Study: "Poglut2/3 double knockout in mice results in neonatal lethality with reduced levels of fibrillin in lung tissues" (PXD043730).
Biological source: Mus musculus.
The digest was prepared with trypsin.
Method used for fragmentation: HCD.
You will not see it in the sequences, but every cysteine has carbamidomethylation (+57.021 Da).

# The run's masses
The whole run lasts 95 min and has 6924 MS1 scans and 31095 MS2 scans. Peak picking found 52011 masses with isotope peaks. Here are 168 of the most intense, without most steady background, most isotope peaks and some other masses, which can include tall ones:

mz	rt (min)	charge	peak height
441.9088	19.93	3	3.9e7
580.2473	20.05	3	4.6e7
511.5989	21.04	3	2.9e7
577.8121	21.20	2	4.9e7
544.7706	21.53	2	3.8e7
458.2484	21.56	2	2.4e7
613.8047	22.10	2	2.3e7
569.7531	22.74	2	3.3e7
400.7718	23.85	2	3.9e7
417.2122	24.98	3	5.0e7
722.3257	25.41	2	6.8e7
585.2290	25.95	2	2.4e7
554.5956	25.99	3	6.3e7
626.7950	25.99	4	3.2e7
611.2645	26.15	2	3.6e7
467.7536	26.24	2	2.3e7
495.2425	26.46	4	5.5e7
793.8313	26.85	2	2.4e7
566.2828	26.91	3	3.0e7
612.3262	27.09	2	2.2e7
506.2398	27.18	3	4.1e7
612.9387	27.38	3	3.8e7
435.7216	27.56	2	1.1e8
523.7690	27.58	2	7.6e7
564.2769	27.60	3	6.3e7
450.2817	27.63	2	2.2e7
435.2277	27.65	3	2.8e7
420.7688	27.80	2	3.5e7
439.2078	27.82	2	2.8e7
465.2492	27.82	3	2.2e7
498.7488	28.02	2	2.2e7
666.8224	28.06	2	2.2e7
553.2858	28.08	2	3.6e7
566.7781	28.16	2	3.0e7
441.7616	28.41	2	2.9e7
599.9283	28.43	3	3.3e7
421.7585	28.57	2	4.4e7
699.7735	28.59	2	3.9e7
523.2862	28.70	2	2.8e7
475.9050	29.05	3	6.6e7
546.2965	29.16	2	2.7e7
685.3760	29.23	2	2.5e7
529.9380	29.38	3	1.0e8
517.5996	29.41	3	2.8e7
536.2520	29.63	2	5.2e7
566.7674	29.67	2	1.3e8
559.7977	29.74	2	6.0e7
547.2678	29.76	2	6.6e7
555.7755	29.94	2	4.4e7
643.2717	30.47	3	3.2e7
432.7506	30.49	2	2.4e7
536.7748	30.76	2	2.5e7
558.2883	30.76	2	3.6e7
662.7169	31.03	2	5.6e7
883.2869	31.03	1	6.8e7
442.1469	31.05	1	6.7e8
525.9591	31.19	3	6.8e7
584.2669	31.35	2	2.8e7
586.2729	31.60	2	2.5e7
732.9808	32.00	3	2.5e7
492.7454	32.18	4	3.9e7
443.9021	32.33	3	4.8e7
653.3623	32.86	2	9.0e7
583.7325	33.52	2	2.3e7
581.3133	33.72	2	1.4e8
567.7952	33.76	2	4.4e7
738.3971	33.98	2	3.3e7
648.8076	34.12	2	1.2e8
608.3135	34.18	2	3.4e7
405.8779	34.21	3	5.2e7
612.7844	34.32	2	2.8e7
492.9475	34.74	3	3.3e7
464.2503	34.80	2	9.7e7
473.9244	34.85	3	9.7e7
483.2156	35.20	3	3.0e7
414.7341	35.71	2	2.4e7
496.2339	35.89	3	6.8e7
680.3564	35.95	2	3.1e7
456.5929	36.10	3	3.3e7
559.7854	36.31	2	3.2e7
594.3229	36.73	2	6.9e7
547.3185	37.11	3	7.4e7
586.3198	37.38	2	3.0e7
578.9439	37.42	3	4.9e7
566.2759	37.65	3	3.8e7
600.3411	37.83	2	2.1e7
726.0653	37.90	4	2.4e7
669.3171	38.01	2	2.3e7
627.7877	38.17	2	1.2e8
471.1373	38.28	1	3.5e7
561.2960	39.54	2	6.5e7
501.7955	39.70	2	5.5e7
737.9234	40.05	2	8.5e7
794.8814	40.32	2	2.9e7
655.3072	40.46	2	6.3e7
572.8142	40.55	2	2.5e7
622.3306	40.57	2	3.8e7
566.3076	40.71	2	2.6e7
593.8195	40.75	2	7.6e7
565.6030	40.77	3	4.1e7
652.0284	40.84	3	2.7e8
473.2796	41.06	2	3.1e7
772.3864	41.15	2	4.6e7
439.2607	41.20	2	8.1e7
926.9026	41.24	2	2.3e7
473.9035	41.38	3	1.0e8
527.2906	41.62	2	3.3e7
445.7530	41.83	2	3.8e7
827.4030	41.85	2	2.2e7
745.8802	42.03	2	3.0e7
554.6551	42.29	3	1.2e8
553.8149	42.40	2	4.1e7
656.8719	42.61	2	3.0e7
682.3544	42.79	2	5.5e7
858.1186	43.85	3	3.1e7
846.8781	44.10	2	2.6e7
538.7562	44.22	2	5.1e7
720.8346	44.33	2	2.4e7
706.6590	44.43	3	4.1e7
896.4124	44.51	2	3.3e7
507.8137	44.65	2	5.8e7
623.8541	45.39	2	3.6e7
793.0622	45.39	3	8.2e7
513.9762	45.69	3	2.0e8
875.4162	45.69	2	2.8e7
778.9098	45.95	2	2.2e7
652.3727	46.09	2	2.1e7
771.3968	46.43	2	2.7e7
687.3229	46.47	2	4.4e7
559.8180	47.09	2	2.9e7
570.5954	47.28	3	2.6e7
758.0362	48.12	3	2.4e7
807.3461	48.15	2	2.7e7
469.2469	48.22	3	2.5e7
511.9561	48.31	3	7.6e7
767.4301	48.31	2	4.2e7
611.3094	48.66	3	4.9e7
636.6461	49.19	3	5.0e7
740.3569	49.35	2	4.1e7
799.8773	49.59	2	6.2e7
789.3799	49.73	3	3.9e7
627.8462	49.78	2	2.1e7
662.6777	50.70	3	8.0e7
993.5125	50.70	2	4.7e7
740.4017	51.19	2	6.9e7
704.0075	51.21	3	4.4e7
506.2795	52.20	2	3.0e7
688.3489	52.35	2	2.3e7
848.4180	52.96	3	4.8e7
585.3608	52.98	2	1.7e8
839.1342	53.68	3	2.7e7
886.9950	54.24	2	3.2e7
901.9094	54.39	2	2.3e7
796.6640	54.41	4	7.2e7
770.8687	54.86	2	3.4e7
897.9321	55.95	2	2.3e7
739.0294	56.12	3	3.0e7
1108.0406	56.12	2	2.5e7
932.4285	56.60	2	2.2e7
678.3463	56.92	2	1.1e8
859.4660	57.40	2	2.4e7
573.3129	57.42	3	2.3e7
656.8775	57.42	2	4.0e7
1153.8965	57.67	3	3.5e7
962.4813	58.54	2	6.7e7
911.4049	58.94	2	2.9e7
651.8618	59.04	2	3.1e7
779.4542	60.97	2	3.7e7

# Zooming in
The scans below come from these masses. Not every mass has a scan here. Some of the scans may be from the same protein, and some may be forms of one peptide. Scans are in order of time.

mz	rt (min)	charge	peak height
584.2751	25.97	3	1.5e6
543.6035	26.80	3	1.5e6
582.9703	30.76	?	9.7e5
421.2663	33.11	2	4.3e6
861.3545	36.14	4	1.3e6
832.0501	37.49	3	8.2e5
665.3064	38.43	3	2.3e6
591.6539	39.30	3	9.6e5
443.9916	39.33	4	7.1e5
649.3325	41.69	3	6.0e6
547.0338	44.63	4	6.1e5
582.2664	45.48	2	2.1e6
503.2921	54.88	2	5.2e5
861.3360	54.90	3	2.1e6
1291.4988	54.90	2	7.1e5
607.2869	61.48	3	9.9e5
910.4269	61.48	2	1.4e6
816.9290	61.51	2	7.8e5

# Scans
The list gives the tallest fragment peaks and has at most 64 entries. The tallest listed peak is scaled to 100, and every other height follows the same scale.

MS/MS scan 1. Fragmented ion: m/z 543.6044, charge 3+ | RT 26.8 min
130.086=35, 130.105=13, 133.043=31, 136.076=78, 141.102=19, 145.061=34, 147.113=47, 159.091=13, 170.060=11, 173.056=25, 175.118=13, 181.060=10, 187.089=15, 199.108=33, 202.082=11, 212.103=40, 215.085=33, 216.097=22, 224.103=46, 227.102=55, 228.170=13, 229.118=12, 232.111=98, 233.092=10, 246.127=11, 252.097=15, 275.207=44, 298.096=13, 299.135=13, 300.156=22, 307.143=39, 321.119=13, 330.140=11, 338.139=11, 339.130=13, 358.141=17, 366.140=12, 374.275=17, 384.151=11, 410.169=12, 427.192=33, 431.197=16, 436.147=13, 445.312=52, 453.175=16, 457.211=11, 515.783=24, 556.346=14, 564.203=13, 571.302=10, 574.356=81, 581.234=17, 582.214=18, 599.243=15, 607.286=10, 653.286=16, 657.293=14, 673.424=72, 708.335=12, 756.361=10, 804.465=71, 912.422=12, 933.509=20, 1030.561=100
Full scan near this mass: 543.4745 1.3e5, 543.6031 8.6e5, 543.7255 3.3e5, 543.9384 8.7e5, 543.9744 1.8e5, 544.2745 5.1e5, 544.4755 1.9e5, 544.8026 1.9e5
Putative IDs:
1. DGPNSQPEMVEAVKK (confidence 0.99)
From: Inhibin beta A chain (Inhba, Q04998)
Fragment matches:
| m/z | ion |
|---|---|
| 1030.561 | y_9 |
| 574.356 | y_5 |
| 673.424 | y_6 |
| 804.465 | y_7 |
| 227.102 | int. PE |
| 445.312 | y_4 |
| 147.113 | y_1 |
| 275.207 | y_2 |
| 212.103 | int. PN |
| 130.086 | y_1-17 |
| 145.061 | a_2 |
| 199.108 | int. PE-28 |
| 427.192 | int. PNSQ |
| 173.056 | b_2 |
| 515.783 | y_9^2 |
| 216.097 | int. SQ |
| 300.156 | int. VEA |
| 933.509 | y_8 |
| 582.214 | b_6-17 |
| 374.275 | y_3 |
| 358.141 | int. PEM |
| 581.234 | b_6-18 |
| 431.197 | int. MVEA |
| 653.286 | int. PNSQPE |
| 453.175 | b_5-18 |
| 599.243 | b_6 |
| 252.097 | b_3-18 |
| 556.346 | y_5-18 |
| 657.293 | int. PEMVEA |
| 299.135 | int. PNS |
| 228.170 | int. VK |
| 229.118 | int. VE |
| 366.140 | b_4-18 |
| 457.211 | int. PEMV |
| 202.082 | int. NS |
| 330.140 | int. NSQ |
| 384.151 | b_4 |
| 571.302 | y_10-17^2 |

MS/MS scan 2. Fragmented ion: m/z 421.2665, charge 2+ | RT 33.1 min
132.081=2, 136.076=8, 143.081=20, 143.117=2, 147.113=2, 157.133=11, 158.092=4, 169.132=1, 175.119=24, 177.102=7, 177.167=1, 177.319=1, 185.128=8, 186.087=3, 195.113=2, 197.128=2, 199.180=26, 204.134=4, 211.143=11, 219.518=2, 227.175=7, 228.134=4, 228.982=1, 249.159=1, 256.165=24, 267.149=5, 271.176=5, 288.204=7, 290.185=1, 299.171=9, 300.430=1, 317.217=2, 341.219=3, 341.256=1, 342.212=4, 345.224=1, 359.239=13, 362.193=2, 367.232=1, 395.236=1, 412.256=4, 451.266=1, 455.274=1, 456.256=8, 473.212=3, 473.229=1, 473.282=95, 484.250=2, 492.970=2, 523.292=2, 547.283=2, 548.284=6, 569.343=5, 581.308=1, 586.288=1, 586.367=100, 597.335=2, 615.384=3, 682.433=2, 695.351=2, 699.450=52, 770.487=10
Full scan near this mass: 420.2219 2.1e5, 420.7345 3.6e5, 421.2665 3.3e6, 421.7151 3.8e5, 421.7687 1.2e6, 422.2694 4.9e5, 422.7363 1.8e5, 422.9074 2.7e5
Putative IDs:
1. AALLNAIR (confidence 0.99)
From: Inhibin beta A chain (Inhba, Q04998)
Fragment matches:
| m/z | ion |
|---|---|
| 586.367 | y_5 |
| 473.282 | y_4 |
| 699.450 | y_6 |
| 199.180 | int. LL-28 |
| 175.119 | y_1 |
| 256.165 | b_3 |
| 143.081 | b_2 |
| 359.239 | y_3 |
| 157.133 | int. AL-28 |
| 770.487 | y_7 |
| 299.171 | int. LNA |
| 185.128 | int. AL |
| 456.256 | y_4-17 |
| 227.175 | int. LL |
| 288.204 | y_2 |
| 271.176 | y_2-17 |
| 569.343 | y_5-17 |
| 228.134 | int. LN |
| 158.092 | y_1-17 |
| 412.256 | prec-18^2 |
| 342.212 | y_3-17 |
| 186.087 | int. NA |
| 341.219 | int. LLN |
| 455.274 | y_4-18 |

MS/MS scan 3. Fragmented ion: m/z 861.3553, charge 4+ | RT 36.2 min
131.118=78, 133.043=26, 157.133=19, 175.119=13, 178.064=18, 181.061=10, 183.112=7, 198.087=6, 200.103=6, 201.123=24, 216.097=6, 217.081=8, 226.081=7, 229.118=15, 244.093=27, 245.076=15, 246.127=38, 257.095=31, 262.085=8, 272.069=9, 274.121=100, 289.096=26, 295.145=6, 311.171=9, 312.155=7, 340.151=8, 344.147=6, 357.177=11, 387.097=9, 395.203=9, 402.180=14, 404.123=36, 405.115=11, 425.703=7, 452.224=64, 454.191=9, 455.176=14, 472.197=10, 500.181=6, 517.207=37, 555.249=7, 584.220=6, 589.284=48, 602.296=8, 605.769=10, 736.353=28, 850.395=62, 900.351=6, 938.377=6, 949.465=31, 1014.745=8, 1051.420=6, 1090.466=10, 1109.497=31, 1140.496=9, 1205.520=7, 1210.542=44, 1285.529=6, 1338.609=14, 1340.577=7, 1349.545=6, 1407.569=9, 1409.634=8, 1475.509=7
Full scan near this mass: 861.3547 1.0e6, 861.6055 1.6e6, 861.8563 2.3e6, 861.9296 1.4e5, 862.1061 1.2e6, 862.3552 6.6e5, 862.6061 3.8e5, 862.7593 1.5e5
Putative IDs:
1. LCQDIDECETGAHQCSEAQTCVNFHGGYR (confidence 0.99)
From: EGF-containing fibulin-like extracellular matrix protein 2 (Efemp2, Q9WVJ9)
Fragment matches:
| m/z | ion |
|---|---|
| 274.121 | b_2 |
| 452.224 | y_4 |
| 850.395 | y_7 |
| 589.284 | y_5 |
| 1210.542 | y_10 |
| 517.207 | b_4 |
| 404.123 | int. CQD |
| 1109.497 | y_9 |
| 949.465 | y_8 |
| 736.353 | y_6 |
| 244.093 | int. QD |
| 133.043 | imm C(cam) |
| 289.096 | int. CQ |
| 201.123 | int. DI-28 |
| 229.118 | int. DI |
| 245.076 | int. DE |
| 1338.609 | y_11 |
| 402.180 | b_3 |
| 175.119 | y_1 |
| 357.177 | int. QDI |
| 605.769 | y_10^2 |
| 395.203 | y_3 |
| 1140.496 | y_20^2 |
| 1409.634 | y_12 |
| 262.085 | int. TC |
| 217.081 | int. SE |
| 555.249 | y_9^2 |
| 425.703 | y_7^2 |
| 295.145 | y_5^2 |
| 938.377 | y_24^3 |
| 900.351 | b_15-18^2 |
| 200.103 | int. AQ |
| 344.147 | int. DID |
| 500.181 | b_4-17 |
| 1349.545 | y_23^2 |
| 216.097 | int. QD-28 |

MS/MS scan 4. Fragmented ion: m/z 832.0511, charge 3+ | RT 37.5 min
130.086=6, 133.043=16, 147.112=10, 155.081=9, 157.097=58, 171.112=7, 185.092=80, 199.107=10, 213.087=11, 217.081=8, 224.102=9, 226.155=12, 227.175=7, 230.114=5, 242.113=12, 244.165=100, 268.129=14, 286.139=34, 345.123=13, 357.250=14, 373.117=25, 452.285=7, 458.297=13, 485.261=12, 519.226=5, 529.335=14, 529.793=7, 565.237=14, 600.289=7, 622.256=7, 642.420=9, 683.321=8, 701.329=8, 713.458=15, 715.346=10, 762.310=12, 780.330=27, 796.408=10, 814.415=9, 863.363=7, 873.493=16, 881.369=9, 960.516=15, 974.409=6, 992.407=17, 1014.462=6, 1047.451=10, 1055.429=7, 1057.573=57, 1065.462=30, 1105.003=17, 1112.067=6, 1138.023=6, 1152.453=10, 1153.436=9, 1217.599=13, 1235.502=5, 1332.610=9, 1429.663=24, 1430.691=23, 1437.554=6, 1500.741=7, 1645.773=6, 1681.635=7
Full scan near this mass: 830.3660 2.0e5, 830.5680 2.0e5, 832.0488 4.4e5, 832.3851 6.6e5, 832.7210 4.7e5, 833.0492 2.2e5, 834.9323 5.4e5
Putative IDs:
1. SPTPGSEGHGSAPDCPSCALATLPK (confidence 0.99)
From: Inhibin beta A chain (Inhba, Q04998)
Fragment matches:
| m/z | ion |
|---|---|
| 244.165 | y_2 |
| 185.092 | b_2 |
| 157.097 | a_2 |
| 1057.573 | y_10 |
| 286.139 | b_3 |
| 1065.462 | b_12 |
| 373.117 | int. PDC |
| 1429.663 | y_13 |
| 1105.003 | y_22^2 |
| 873.493 | y_8 |
| 133.043 | imm C(cam) |
| 713.458 | y_7 |
| 960.516 | y_9 |
| 565.237 | int. PGSEGH |
| 357.250 | y_3 |
| 268.129 | b_3-18 |
| 529.335 | y_5 |
| 345.123 | int. CPS |
| 458.297 | y_4 |
| 1217.599 | y_11 |
| 242.113 | int. PGS |
| 226.155 | y_2-18 |
| 213.087 | int. PD |
| 199.107 | int. PT |
| 1047.451 | b_12-18 |
| 147.112 | y_1 |
| 715.346 | y_13^2 |
| 642.420 | y_6 |
| 155.081 | int. PG |
| 224.102 | int. PGS-18 |
| 1332.610 | y_12 |
| 217.081 | int. SE |
| 171.112 | int. PT-28 |
| 130.086 | y_1-17 |
| 1437.554 | b_15 |
| 974.409 | b_20-18^2 |

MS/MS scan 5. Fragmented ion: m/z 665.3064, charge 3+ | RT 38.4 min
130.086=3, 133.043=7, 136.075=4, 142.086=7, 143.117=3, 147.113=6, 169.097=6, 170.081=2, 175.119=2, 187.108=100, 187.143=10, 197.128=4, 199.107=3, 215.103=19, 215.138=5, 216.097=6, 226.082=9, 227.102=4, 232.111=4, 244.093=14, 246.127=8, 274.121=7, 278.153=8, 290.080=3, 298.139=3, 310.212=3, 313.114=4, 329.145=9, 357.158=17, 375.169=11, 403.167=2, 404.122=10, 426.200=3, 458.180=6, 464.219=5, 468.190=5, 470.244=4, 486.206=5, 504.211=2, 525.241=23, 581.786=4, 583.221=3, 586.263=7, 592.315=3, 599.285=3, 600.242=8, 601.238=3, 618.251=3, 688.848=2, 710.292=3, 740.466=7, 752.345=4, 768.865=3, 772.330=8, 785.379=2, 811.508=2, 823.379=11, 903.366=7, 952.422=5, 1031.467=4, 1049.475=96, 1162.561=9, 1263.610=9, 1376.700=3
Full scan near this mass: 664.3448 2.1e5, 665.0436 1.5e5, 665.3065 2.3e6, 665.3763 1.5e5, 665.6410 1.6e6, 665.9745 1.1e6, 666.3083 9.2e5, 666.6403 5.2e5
Putative IDs:
1. DVNECLTIPEACKGEMK (confidence 0.99)
From: EGF-containing fibulin-like extracellular matrix protein 2 (Efemp2, Q9WVJ9)
Fragment matches:
| m/z | ion |
|---|---|
| 187.108 | a_2 |
| 1049.475 | y_9 |
| 525.241 | y_9^2 |
| 215.103 | b_2 |
| 357.158 | int. CLT-18 |
| 244.093 | int. NE |
| 823.379 | y_7 |
| 375.169 | int. CLT |
| 404.122 | int. NEC |
| 187.143 | int. LT-28 |
| 1263.610 | y_11 |
| 329.145 | b_3 |
| 1162.561 | y_10 |
| 226.082 | int. NE-18 |
| 278.153 | y_2 |
| 246.127 | int. CL-28 |
| 133.043 | imm C(cam) |
| 274.121 | int. CL |
| 586.263 | int. PEACK |
| 216.097 | int. NE-28 |
| 147.113 | y_1 |
| 464.219 | y_4 |
| 952.422 | y_8 |
| 215.138 | int. LT |
| 1031.467 | y_9-18 |
| 752.345 | y_6 |
| 227.102 | int. PE |
| 197.128 | int. LT-18 |
| 581.786 | y_10^2 |
| 130.086 | y_1-17 |
| 199.107 | int. PE-28 |
| 298.139 | int. PEA |
| 592.315 | y_5 |
| 1376.700 | y_12 |
| 290.080 | int. EC |
| 768.865 | y_13^2 |
| 403.167 | int. ECL |
| 688.848 | y_12^2 |
| 504.211 | int. ECLT |

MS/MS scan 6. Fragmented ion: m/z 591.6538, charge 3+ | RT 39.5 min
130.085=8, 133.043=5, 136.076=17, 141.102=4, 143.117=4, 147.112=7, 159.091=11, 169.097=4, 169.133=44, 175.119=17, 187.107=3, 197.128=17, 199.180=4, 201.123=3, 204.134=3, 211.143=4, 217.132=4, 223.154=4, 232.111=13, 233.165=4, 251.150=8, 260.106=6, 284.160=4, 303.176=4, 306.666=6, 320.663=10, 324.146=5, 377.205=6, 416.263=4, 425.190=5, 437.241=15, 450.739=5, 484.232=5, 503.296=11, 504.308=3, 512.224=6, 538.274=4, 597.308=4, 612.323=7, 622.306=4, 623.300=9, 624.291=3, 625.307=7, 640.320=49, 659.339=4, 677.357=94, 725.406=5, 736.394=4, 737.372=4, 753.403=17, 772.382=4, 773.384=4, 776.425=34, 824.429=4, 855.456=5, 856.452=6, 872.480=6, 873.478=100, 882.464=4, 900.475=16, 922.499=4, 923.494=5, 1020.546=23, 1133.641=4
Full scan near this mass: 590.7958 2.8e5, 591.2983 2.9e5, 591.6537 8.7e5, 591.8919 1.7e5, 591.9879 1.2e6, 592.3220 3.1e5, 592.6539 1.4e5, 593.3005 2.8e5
Putative IDs:
1. KSTWHIFPVSSSIQR (confidence 0.99)
From: Inhibin beta A chain (Inhba, Q04998)
Fragment matches:
| m/z | ion |
|---|---|
| 873.478 | y_8 |
| 677.357 | y_6 |
| 640.320 | b_5 |
| 169.133 | int. PV-28 |
| 776.425 | y_7 |
| 1020.546 | y_9 |
| 175.119 | y_1 |
| 753.403 | b_6 |
| 197.128 | int. PV |
| 900.475 | b_7 |
| 437.241 | y_8^2 |
| 159.091 | imm W |
| 503.296 | y_4 |
| 320.663 | b_5^2 |
| 251.150 | int. HI |
| 612.323 | a_5 |
| 872.480 | a_7 |
| 856.452 | y_8-17 |
| 512.224 | int. STWH |
| 377.205 | b_6^2 |
| 324.146 | int. WH |
| 725.406 | a_6 |
| 450.739 | b_7^2 |
| 425.190 | int. TWH |
| 284.160 | int. PVS |
| 622.306 | b_5-18 |
| 169.097 | int. VS-18 |
| 303.176 | y_2 |
| 223.154 | int. HI-28 |
| 1133.641 | y_10 |
| 538.274 | int. TWHI |
| 882.464 | b_7-18 |
| 416.263 | y_3 |
| 201.123 | int. SI |
| 187.107 | int. VS |

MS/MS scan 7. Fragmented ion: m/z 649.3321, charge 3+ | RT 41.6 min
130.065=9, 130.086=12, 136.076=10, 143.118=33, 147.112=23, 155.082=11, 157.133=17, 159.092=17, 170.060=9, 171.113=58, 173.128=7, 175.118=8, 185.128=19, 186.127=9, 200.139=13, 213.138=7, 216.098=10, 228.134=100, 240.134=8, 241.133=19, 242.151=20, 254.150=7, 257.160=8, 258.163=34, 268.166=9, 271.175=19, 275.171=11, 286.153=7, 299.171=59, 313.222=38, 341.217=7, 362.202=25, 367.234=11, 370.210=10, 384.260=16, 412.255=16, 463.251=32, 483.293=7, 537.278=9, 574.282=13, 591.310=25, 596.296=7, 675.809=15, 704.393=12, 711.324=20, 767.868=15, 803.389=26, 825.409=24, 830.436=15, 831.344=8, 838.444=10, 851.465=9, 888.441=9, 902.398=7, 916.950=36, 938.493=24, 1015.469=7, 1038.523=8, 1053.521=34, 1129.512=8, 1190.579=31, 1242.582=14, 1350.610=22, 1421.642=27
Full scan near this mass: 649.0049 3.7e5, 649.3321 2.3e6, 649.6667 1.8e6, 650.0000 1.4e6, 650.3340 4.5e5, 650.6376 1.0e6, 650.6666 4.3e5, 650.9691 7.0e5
Putative IDs:
1. IGGLAIACHDSFIQTSQK (confidence 0.99)
From: Protein S100-A11 (S100a11, P50543)
Fragment matches:
| m/z | ion |
|---|---|
| 228.134 | b_3 |
| 299.171 | int. GGLA |
| 171.113 | b_2 |
| 313.222 | a_4 |
| 916.950 | y_17^2 |
| 1053.521 | y_9 |
| 143.118 | a_2 |
| 463.251 | y_4 |
| 1190.579 | y_10 |
| 1421.642 | y_12 |
| 803.389 | y_14^2 |
| 362.202 | y_3 |
| 591.310 | y_5 |
| 938.493 | y_8 |
| 147.112 | y_1 |
| 1350.610 | y_11 |
| 242.151 | int. IQ |
| 711.324 | y_12^2 |
| 185.128 | int. LA |
| 157.133 | int. LA-28 |
| 412.255 | b_5 |
| 384.260 | a_5 |
| 767.868 | y_13^2 |
| 675.809 | y_11^2 |
| 1242.582 | b_12 |
| 200.139 | a_3 |
| 574.282 | y_5-17 |
| 704.393 | y_6 |
| 130.086 | y_1-17 |
| 275.171 | y_2 |
| 216.098 | int. SQ |
| 851.465 | y_7 |
| 888.441 | y_16^2 |
| 257.160 | y_2-18 |
| 341.217 | b_4 |

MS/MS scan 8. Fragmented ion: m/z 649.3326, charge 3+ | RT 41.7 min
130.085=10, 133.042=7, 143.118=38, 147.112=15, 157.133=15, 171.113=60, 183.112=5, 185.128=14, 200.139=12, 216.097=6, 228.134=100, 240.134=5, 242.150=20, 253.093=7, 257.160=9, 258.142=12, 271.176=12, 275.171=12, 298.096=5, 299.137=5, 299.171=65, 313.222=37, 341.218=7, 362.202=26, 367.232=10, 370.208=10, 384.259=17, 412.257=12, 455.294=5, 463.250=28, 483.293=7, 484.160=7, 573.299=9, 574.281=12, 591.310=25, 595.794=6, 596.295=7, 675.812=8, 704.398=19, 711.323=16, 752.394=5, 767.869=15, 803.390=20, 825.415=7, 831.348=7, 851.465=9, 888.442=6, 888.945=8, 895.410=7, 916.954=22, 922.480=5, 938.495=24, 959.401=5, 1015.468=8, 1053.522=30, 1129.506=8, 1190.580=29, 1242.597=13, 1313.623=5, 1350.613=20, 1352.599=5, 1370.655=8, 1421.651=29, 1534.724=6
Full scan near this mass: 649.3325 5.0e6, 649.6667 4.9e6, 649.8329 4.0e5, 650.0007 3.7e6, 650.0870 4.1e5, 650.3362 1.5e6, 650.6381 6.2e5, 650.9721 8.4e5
The same precursor as scan 7 and at about the same time. The peaks in common include scan 7's y_11, y_11^2, y_12, y_12^2, y_13^2, y_14^2, y_16^2 and y_17^2.
Putative IDs:
1. IGGLAIACHDSFIQTSQK (confidence 0.99)
From: Protein S100-A11 (S100a11, P50543)
Fragment matches:
| m/z | ion |
|---|---|
| 228.134 | b_3 |
| 299.171 | int. GGLA |
| 171.113 | b_2 |
| 143.118 | a_2 |
| 313.222 | a_4 |
| 1053.522 | y_9 |
| 1421.651 | y_12 |
| 1190.580 | y_10 |
| 463.250 | y_4 |
| 362.202 | y_3 |
| 591.310 | y_5 |
| 938.495 | y_8 |
| 916.954 | y_17^2 |
| 1350.613 | y_11 |
| 803.390 | y_14^2 |
| 242.150 | int. IQ |
| 704.398 | y_6 |
| 384.259 | a_5 |
| 711.323 | y_12^2 |
| 157.133 | int. LA-28 |
| 147.112 | y_1 |
| 767.869 | y_13^2 |
| 185.128 | int. LA |
| 1242.597 | b_12 |
| 200.139 | a_3 |
| 412.257 | b_5 |
| 258.142 | y_2-17 |
| 574.281 | y_5-17 |
| 275.171 | y_2 |
| 130.085 | y_1-17 |
| 257.160 | y_2-18 |
| 851.465 | y_7 |
| 573.299 | y_5-18 |
| 888.945 | y_16^2 iso1 |
| 675.812 | y_11^2 |
| 596.295 | y_10^2 iso1 |
| 133.042 | imm C(cam) |
| 484.160 | int. ACHD |
| 253.093 | int. HD |
| 341.218 | b_4 |
| 888.442 | y_16^2 |
| 216.097 | int. SQ |
| 595.794 | y_10^2 |
| 1534.724 | y_13 |
| 298.096 | int. CH |

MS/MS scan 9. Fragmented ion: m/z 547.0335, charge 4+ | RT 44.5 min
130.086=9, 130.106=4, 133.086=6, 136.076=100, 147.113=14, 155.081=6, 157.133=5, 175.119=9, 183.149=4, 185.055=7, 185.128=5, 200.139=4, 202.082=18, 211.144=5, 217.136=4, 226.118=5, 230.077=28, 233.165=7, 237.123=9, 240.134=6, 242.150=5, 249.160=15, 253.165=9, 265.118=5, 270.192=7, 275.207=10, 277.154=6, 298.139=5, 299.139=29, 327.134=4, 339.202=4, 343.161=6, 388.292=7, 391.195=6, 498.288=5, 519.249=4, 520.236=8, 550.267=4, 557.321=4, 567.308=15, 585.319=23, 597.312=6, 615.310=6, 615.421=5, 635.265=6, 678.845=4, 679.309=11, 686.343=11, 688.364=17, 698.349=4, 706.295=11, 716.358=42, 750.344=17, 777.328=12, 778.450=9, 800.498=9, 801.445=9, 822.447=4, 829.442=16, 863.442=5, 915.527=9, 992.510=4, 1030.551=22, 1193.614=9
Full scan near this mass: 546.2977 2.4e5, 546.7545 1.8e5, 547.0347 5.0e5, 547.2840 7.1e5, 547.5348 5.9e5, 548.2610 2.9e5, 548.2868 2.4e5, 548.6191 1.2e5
Putative IDs:
1. LRPMSMLYYDDGQNIIKK (confidence 0.99)
From: Inhibin beta A chain (Inhba, Q04998)
Fragment matches:
| m/z | ion |
|---|---|
| 136.076 | imm Y |
| 716.358 | b_6 |
| 299.139 | int. YY-28 |
| 585.319 | b_5 |
| 1030.551 | y_9 |
| 688.364 | a_6 |
| 829.442 | b_7 |
| 567.308 | b_5-18 |
| 249.160 | int. LY-28 |
| 147.113 | y_1 |
| 275.207 | y_2 |
| 253.165 | b_2-17 |
| 801.445 | a_7 |
| 175.119 | b_3-18^2 |
| 1193.614 | y_10 |
| 800.498 | y_7 |
| 130.086 | y_1-17 |
| 915.527 | y_8 |
| 388.292 | y_3 |
| 270.192 | b_2 |
| 597.312 | y_10^2 |
| 277.154 | int. LY |
| 615.421 | y_5 |
| 498.288 | b_4 |
| 678.845 | y_11^2 |
| 557.321 | a_5 |
| 698.349 | b_6-18 |
| 327.134 | int. YY |
| 992.510 | b_8 |

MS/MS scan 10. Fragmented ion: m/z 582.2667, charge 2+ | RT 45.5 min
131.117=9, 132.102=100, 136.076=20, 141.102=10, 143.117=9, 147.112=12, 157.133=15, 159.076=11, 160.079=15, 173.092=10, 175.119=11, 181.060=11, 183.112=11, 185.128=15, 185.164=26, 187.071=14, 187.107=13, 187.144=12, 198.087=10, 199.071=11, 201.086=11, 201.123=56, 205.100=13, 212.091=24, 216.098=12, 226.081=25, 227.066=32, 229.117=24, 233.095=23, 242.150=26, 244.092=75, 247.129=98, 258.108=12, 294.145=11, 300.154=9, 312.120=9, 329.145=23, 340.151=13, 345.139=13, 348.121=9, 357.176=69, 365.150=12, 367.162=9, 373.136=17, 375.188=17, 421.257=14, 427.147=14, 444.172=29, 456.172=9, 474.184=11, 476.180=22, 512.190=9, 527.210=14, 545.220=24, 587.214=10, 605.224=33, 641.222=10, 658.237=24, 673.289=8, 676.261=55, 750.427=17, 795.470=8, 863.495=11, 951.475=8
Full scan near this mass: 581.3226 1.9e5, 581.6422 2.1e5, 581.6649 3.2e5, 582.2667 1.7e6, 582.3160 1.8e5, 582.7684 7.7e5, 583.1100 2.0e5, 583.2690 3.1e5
Putative IDs:
1. MTDQEAIQDL (confidence 0.99)
From: Nucleophosmin (Npm1, Q61937)
Fragment matches:
| m/z | ion |
|---|---|
| 132.102 | y_1 |
| 247.129 | y_2 |
| 357.176 | y_3-18 |
| 676.261 | b_6 |
| 605.224 | b_5 |
| 444.172 | int. DQEA |
| 229.117 | y_2-18 |
| 329.145 | int. QEA |
| 233.095 | b_2 |
| 476.180 | b_4 |
| 375.188 | y_3 |
| 373.136 | int. DQE |
| 345.139 | int. TDQ |
| 205.100 | a_2 |
| 474.184 | int. TDQE |
| 587.214 | b_5-18 |
| 348.121 | b_3 |

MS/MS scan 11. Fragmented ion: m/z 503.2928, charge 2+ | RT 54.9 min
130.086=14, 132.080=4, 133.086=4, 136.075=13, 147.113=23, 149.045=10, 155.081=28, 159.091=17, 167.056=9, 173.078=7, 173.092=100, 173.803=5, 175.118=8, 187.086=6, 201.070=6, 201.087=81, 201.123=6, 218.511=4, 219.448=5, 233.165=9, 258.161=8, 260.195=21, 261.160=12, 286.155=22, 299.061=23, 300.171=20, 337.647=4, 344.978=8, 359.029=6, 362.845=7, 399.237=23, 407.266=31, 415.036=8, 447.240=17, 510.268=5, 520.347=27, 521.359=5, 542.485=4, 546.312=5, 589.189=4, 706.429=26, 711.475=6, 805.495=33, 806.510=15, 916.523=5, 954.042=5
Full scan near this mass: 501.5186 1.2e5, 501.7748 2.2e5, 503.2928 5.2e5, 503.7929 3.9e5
Putative IDs:
1. AEVWLFLK (confidence 0.99)
From: Inhibin beta A chain (Inhba, Q04998)
Fragment matches:
| m/z | ion |
|---|---|
| 173.092 | a_2 |
| 201.087 | b_2 |
| 805.495 | y_6 |
| 407.266 | y_3 |
| 520.347 | y_4 |
| 706.429 | y_5 |
| 147.113 | y_1 |
| 399.237 | int. VWL |
| 286.155 | int. VW |
| 260.195 | y_2 |
| 300.171 | int. WL |
| 159.091 | imm W |
| 447.240 | int. WLF |
| 130.086 | y_1-17 |
| 261.160 | int. LF |
| 233.165 | int. LF-28 |
| 258.161 | int. VW-28 |
| 916.523 | y_7-18 |

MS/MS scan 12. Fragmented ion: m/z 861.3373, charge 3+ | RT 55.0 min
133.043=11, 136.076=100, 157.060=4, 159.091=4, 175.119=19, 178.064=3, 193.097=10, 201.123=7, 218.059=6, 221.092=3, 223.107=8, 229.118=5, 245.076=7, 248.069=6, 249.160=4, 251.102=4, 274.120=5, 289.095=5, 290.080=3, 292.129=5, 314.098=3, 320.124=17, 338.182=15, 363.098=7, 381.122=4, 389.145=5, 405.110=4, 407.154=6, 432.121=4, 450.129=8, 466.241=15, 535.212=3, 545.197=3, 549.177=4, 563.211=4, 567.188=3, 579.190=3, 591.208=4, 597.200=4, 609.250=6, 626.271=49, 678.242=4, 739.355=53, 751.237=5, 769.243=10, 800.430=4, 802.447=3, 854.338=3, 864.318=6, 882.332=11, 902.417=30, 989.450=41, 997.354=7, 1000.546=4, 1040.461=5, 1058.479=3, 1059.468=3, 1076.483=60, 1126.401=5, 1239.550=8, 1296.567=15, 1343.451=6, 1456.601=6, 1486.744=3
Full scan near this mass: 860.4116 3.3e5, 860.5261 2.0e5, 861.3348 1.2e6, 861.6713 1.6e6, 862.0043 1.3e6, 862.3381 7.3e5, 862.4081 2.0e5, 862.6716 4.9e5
Putative IDs:
1. DGFSCSDIDECGYSSYLCQYR (confidence 0.99)
From: EGF-containing fibulin-like extracellular matrix protein 2 (Efemp2, Q9WVJ9)
Fragment matches:
| m/z | ion |
|---|---|
| 136.076 | imm Y |
| 1076.483 | y_8 |
| 739.355 | y_5 |
| 626.271 | y_4 |
| 989.450 | y_7 |
| 902.417 | y_6 |
| 175.119 | y_1 |
| 320.124 | b_3 |
| 1296.567 | y_10 |
| 466.241 | y_3 |
| 338.182 | y_2 |
| 882.332 | b_8 |
| 133.043 | imm C(cam) |
| 769.243 | b_7 |
| 193.097 | int. GY-28 |
| 223.107 | int. YS-28 |
| 450.129 | int. SCSD |
| 1239.550 | y_9 |
| 201.123 | int. DI-28 |
| 245.076 | int. DE |
| 997.354 | b_9 |
| 363.098 | int. CSD |
| 1343.451 | b_12 |
| 609.250 | y_4-17 |
| 218.059 | int. CG |
| 407.154 | b_4 |
| 1456.601 | y_11 |
| 864.318 | b_8-18 |
| 248.069 | int. SC |
| 289.095 | int. CQ |
| 751.237 | b_7-18 |
| 389.145 | b_4-18 |
| 292.129 | a_3 |
| 274.120 | int. LC |
| 1126.401 | b_10 |
| 229.118 | int. DI |
| 251.102 | int. YS |
| 381.122 | int. CGY |
| 405.110 | int. DEC |
| 549.177 | b_5-18 |
| 221.092 | int. GY |
| 1058.479 | y_8-18 |
| 567.188 | b_5 |
| 854.338 | a_8 |
| 290.080 | int. EC |

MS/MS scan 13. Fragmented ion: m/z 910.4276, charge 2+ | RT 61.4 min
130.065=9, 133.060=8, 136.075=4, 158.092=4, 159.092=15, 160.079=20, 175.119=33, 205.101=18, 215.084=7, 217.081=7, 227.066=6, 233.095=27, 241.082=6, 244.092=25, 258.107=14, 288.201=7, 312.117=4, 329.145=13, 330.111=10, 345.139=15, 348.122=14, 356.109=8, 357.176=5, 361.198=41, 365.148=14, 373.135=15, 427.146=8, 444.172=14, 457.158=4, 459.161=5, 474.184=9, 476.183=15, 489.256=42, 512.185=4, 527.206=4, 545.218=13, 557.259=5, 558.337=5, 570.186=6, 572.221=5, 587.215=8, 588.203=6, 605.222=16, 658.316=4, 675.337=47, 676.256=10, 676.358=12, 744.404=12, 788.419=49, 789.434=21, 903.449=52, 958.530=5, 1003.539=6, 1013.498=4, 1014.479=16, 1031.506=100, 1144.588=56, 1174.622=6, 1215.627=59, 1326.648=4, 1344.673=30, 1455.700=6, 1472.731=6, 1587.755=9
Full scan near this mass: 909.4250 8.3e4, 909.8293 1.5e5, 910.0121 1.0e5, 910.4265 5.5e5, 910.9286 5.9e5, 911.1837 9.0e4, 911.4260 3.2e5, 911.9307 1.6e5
Relative to scan 10, this peptide measures about 656.32 Da heavier. The peaks in common include that scan's b_2, b_3, b_4, b_5 and b_6. Shifted by that mass: that scan's y_1 to 788.419 (y_5 here), y_2 to 903.449 (y_6 here), y_3 to 1031.506 (y_7 here).
Putative IDs:
1. MTDQEAIQDLWQWR (confidence 0.99)
From: Nucleophosmin (Npm1, Q61937)
Fragment matches:
| m/z | ion |
|---|---|
| 1031.506 | y_7 |
| 1215.627 | y_9 |
| 1144.588 | y_8 |
| 903.449 | y_6 |
| 788.419 | y_5 |
| 675.337 | y_4 |
| 489.256 | y_3 |
| 361.198 | y_2 |
| 175.119 | y_1 |
| 1344.673 | y_10 |
| 233.095 | b_2 |
| 244.092 | int. DQ |
| 205.101 | a_2 |
| 1014.479 | y_7-17 |
| 605.222 | b_5 |
| 159.092 | imm W |
| 373.135 | int. DQE |
| 345.139 | int. TDQ |
| 476.183 | b_4 |
| 258.107 | int. QE |
| 348.122 | b_3 |
| 444.172 | int. DQEA |
| 329.145 | int. QEA |
| 676.256 | b_6 |
| 330.111 | b_3-18 |
| 474.184 | int. TDQE |
| 1587.755 | y_12 |
| 587.215 | b_5-18 |
| 217.081 | int. TD |
| 215.084 | b_2-18 |
| 1455.700 | y_11-17 |
| 1472.731 | y_11 |
| 357.176 | int. IQD |
| 1326.648 | y_10-18 |
| 1013.498 | y_7-18 |
| 158.092 | y_1-17 |
| 658.316 | y_4-17 |

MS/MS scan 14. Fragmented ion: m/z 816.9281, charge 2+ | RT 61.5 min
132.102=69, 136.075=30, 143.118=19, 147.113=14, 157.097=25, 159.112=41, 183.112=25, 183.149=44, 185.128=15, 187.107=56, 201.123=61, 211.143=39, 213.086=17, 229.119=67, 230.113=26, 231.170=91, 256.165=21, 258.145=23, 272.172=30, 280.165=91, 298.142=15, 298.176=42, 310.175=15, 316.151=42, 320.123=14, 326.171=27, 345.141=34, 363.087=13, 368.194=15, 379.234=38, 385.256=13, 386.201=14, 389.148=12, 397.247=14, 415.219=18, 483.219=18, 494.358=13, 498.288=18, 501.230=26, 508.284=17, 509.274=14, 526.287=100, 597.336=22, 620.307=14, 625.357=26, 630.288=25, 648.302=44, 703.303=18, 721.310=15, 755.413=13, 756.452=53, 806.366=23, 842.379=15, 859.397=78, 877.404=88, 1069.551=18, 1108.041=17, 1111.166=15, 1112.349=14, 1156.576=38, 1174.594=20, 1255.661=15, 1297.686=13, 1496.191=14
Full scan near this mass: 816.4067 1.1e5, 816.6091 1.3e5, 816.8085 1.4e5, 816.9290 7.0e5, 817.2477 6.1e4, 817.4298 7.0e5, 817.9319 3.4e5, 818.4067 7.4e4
Putative IDs: none found

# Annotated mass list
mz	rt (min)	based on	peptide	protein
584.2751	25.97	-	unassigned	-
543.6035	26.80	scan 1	DGPNSQPEMVEAVKK	Inhba
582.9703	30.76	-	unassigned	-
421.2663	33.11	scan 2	AALLNAIR	Inhba
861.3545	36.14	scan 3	LCQDIDECETGAHQCSEAQTCVNFHGGYR	Efemp2
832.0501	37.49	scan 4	SPTPGSEGHGSAPDCPSCALATLPK	Inhba
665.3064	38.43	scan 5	DVNECLTIPEACKGEMK	Efemp2
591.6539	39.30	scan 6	KSTWHIFPVSSSIQR	Inhba
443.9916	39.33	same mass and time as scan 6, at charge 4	KSTWHIFPVSSSIQR	Inhba
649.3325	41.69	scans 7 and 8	IGGLAIACHDSFIQTSQK	S100a11
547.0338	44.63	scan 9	LRPMSMLYYDDGQNIIKK	Inhba
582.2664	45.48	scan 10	MTDQEAIQDL	Npm1
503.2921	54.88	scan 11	AEVWLFLK	Inhba
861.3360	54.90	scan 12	DGFSCSDIDECGYSSYLCQYR	Efemp2
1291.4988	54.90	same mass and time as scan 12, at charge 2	DGFSCSDIDECGYSSYLCQYR	Efemp2
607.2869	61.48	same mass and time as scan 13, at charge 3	MTDQEAIQDLWQWR	Npm1
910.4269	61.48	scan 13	MTDQEAIQDLWQWR	Npm1
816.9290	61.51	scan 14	unassigned	-

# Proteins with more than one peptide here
- Scans 1, 2, 4, 6, 9 and 11: 6 peptides of Inhibin beta A chain (Inhba, Q04998). These scans cover residues 21-60, 81-88, 153-160, 215-229 and 394-411 of its 424 residues.
- Scans 3, 5 and 12: 3 peptides of EGF-containing fibulin-like extracellular matrix protein 2 (Efemp2, Q9WVJ9). These scans cover residues 54-70, 237-257 and 280-308 of its 443 residues.
- Scans 10 and 13: 2 peptides of Nucleophosmin (Npm1, Q61937). These scans cover residues 276-289 of its 292 residues.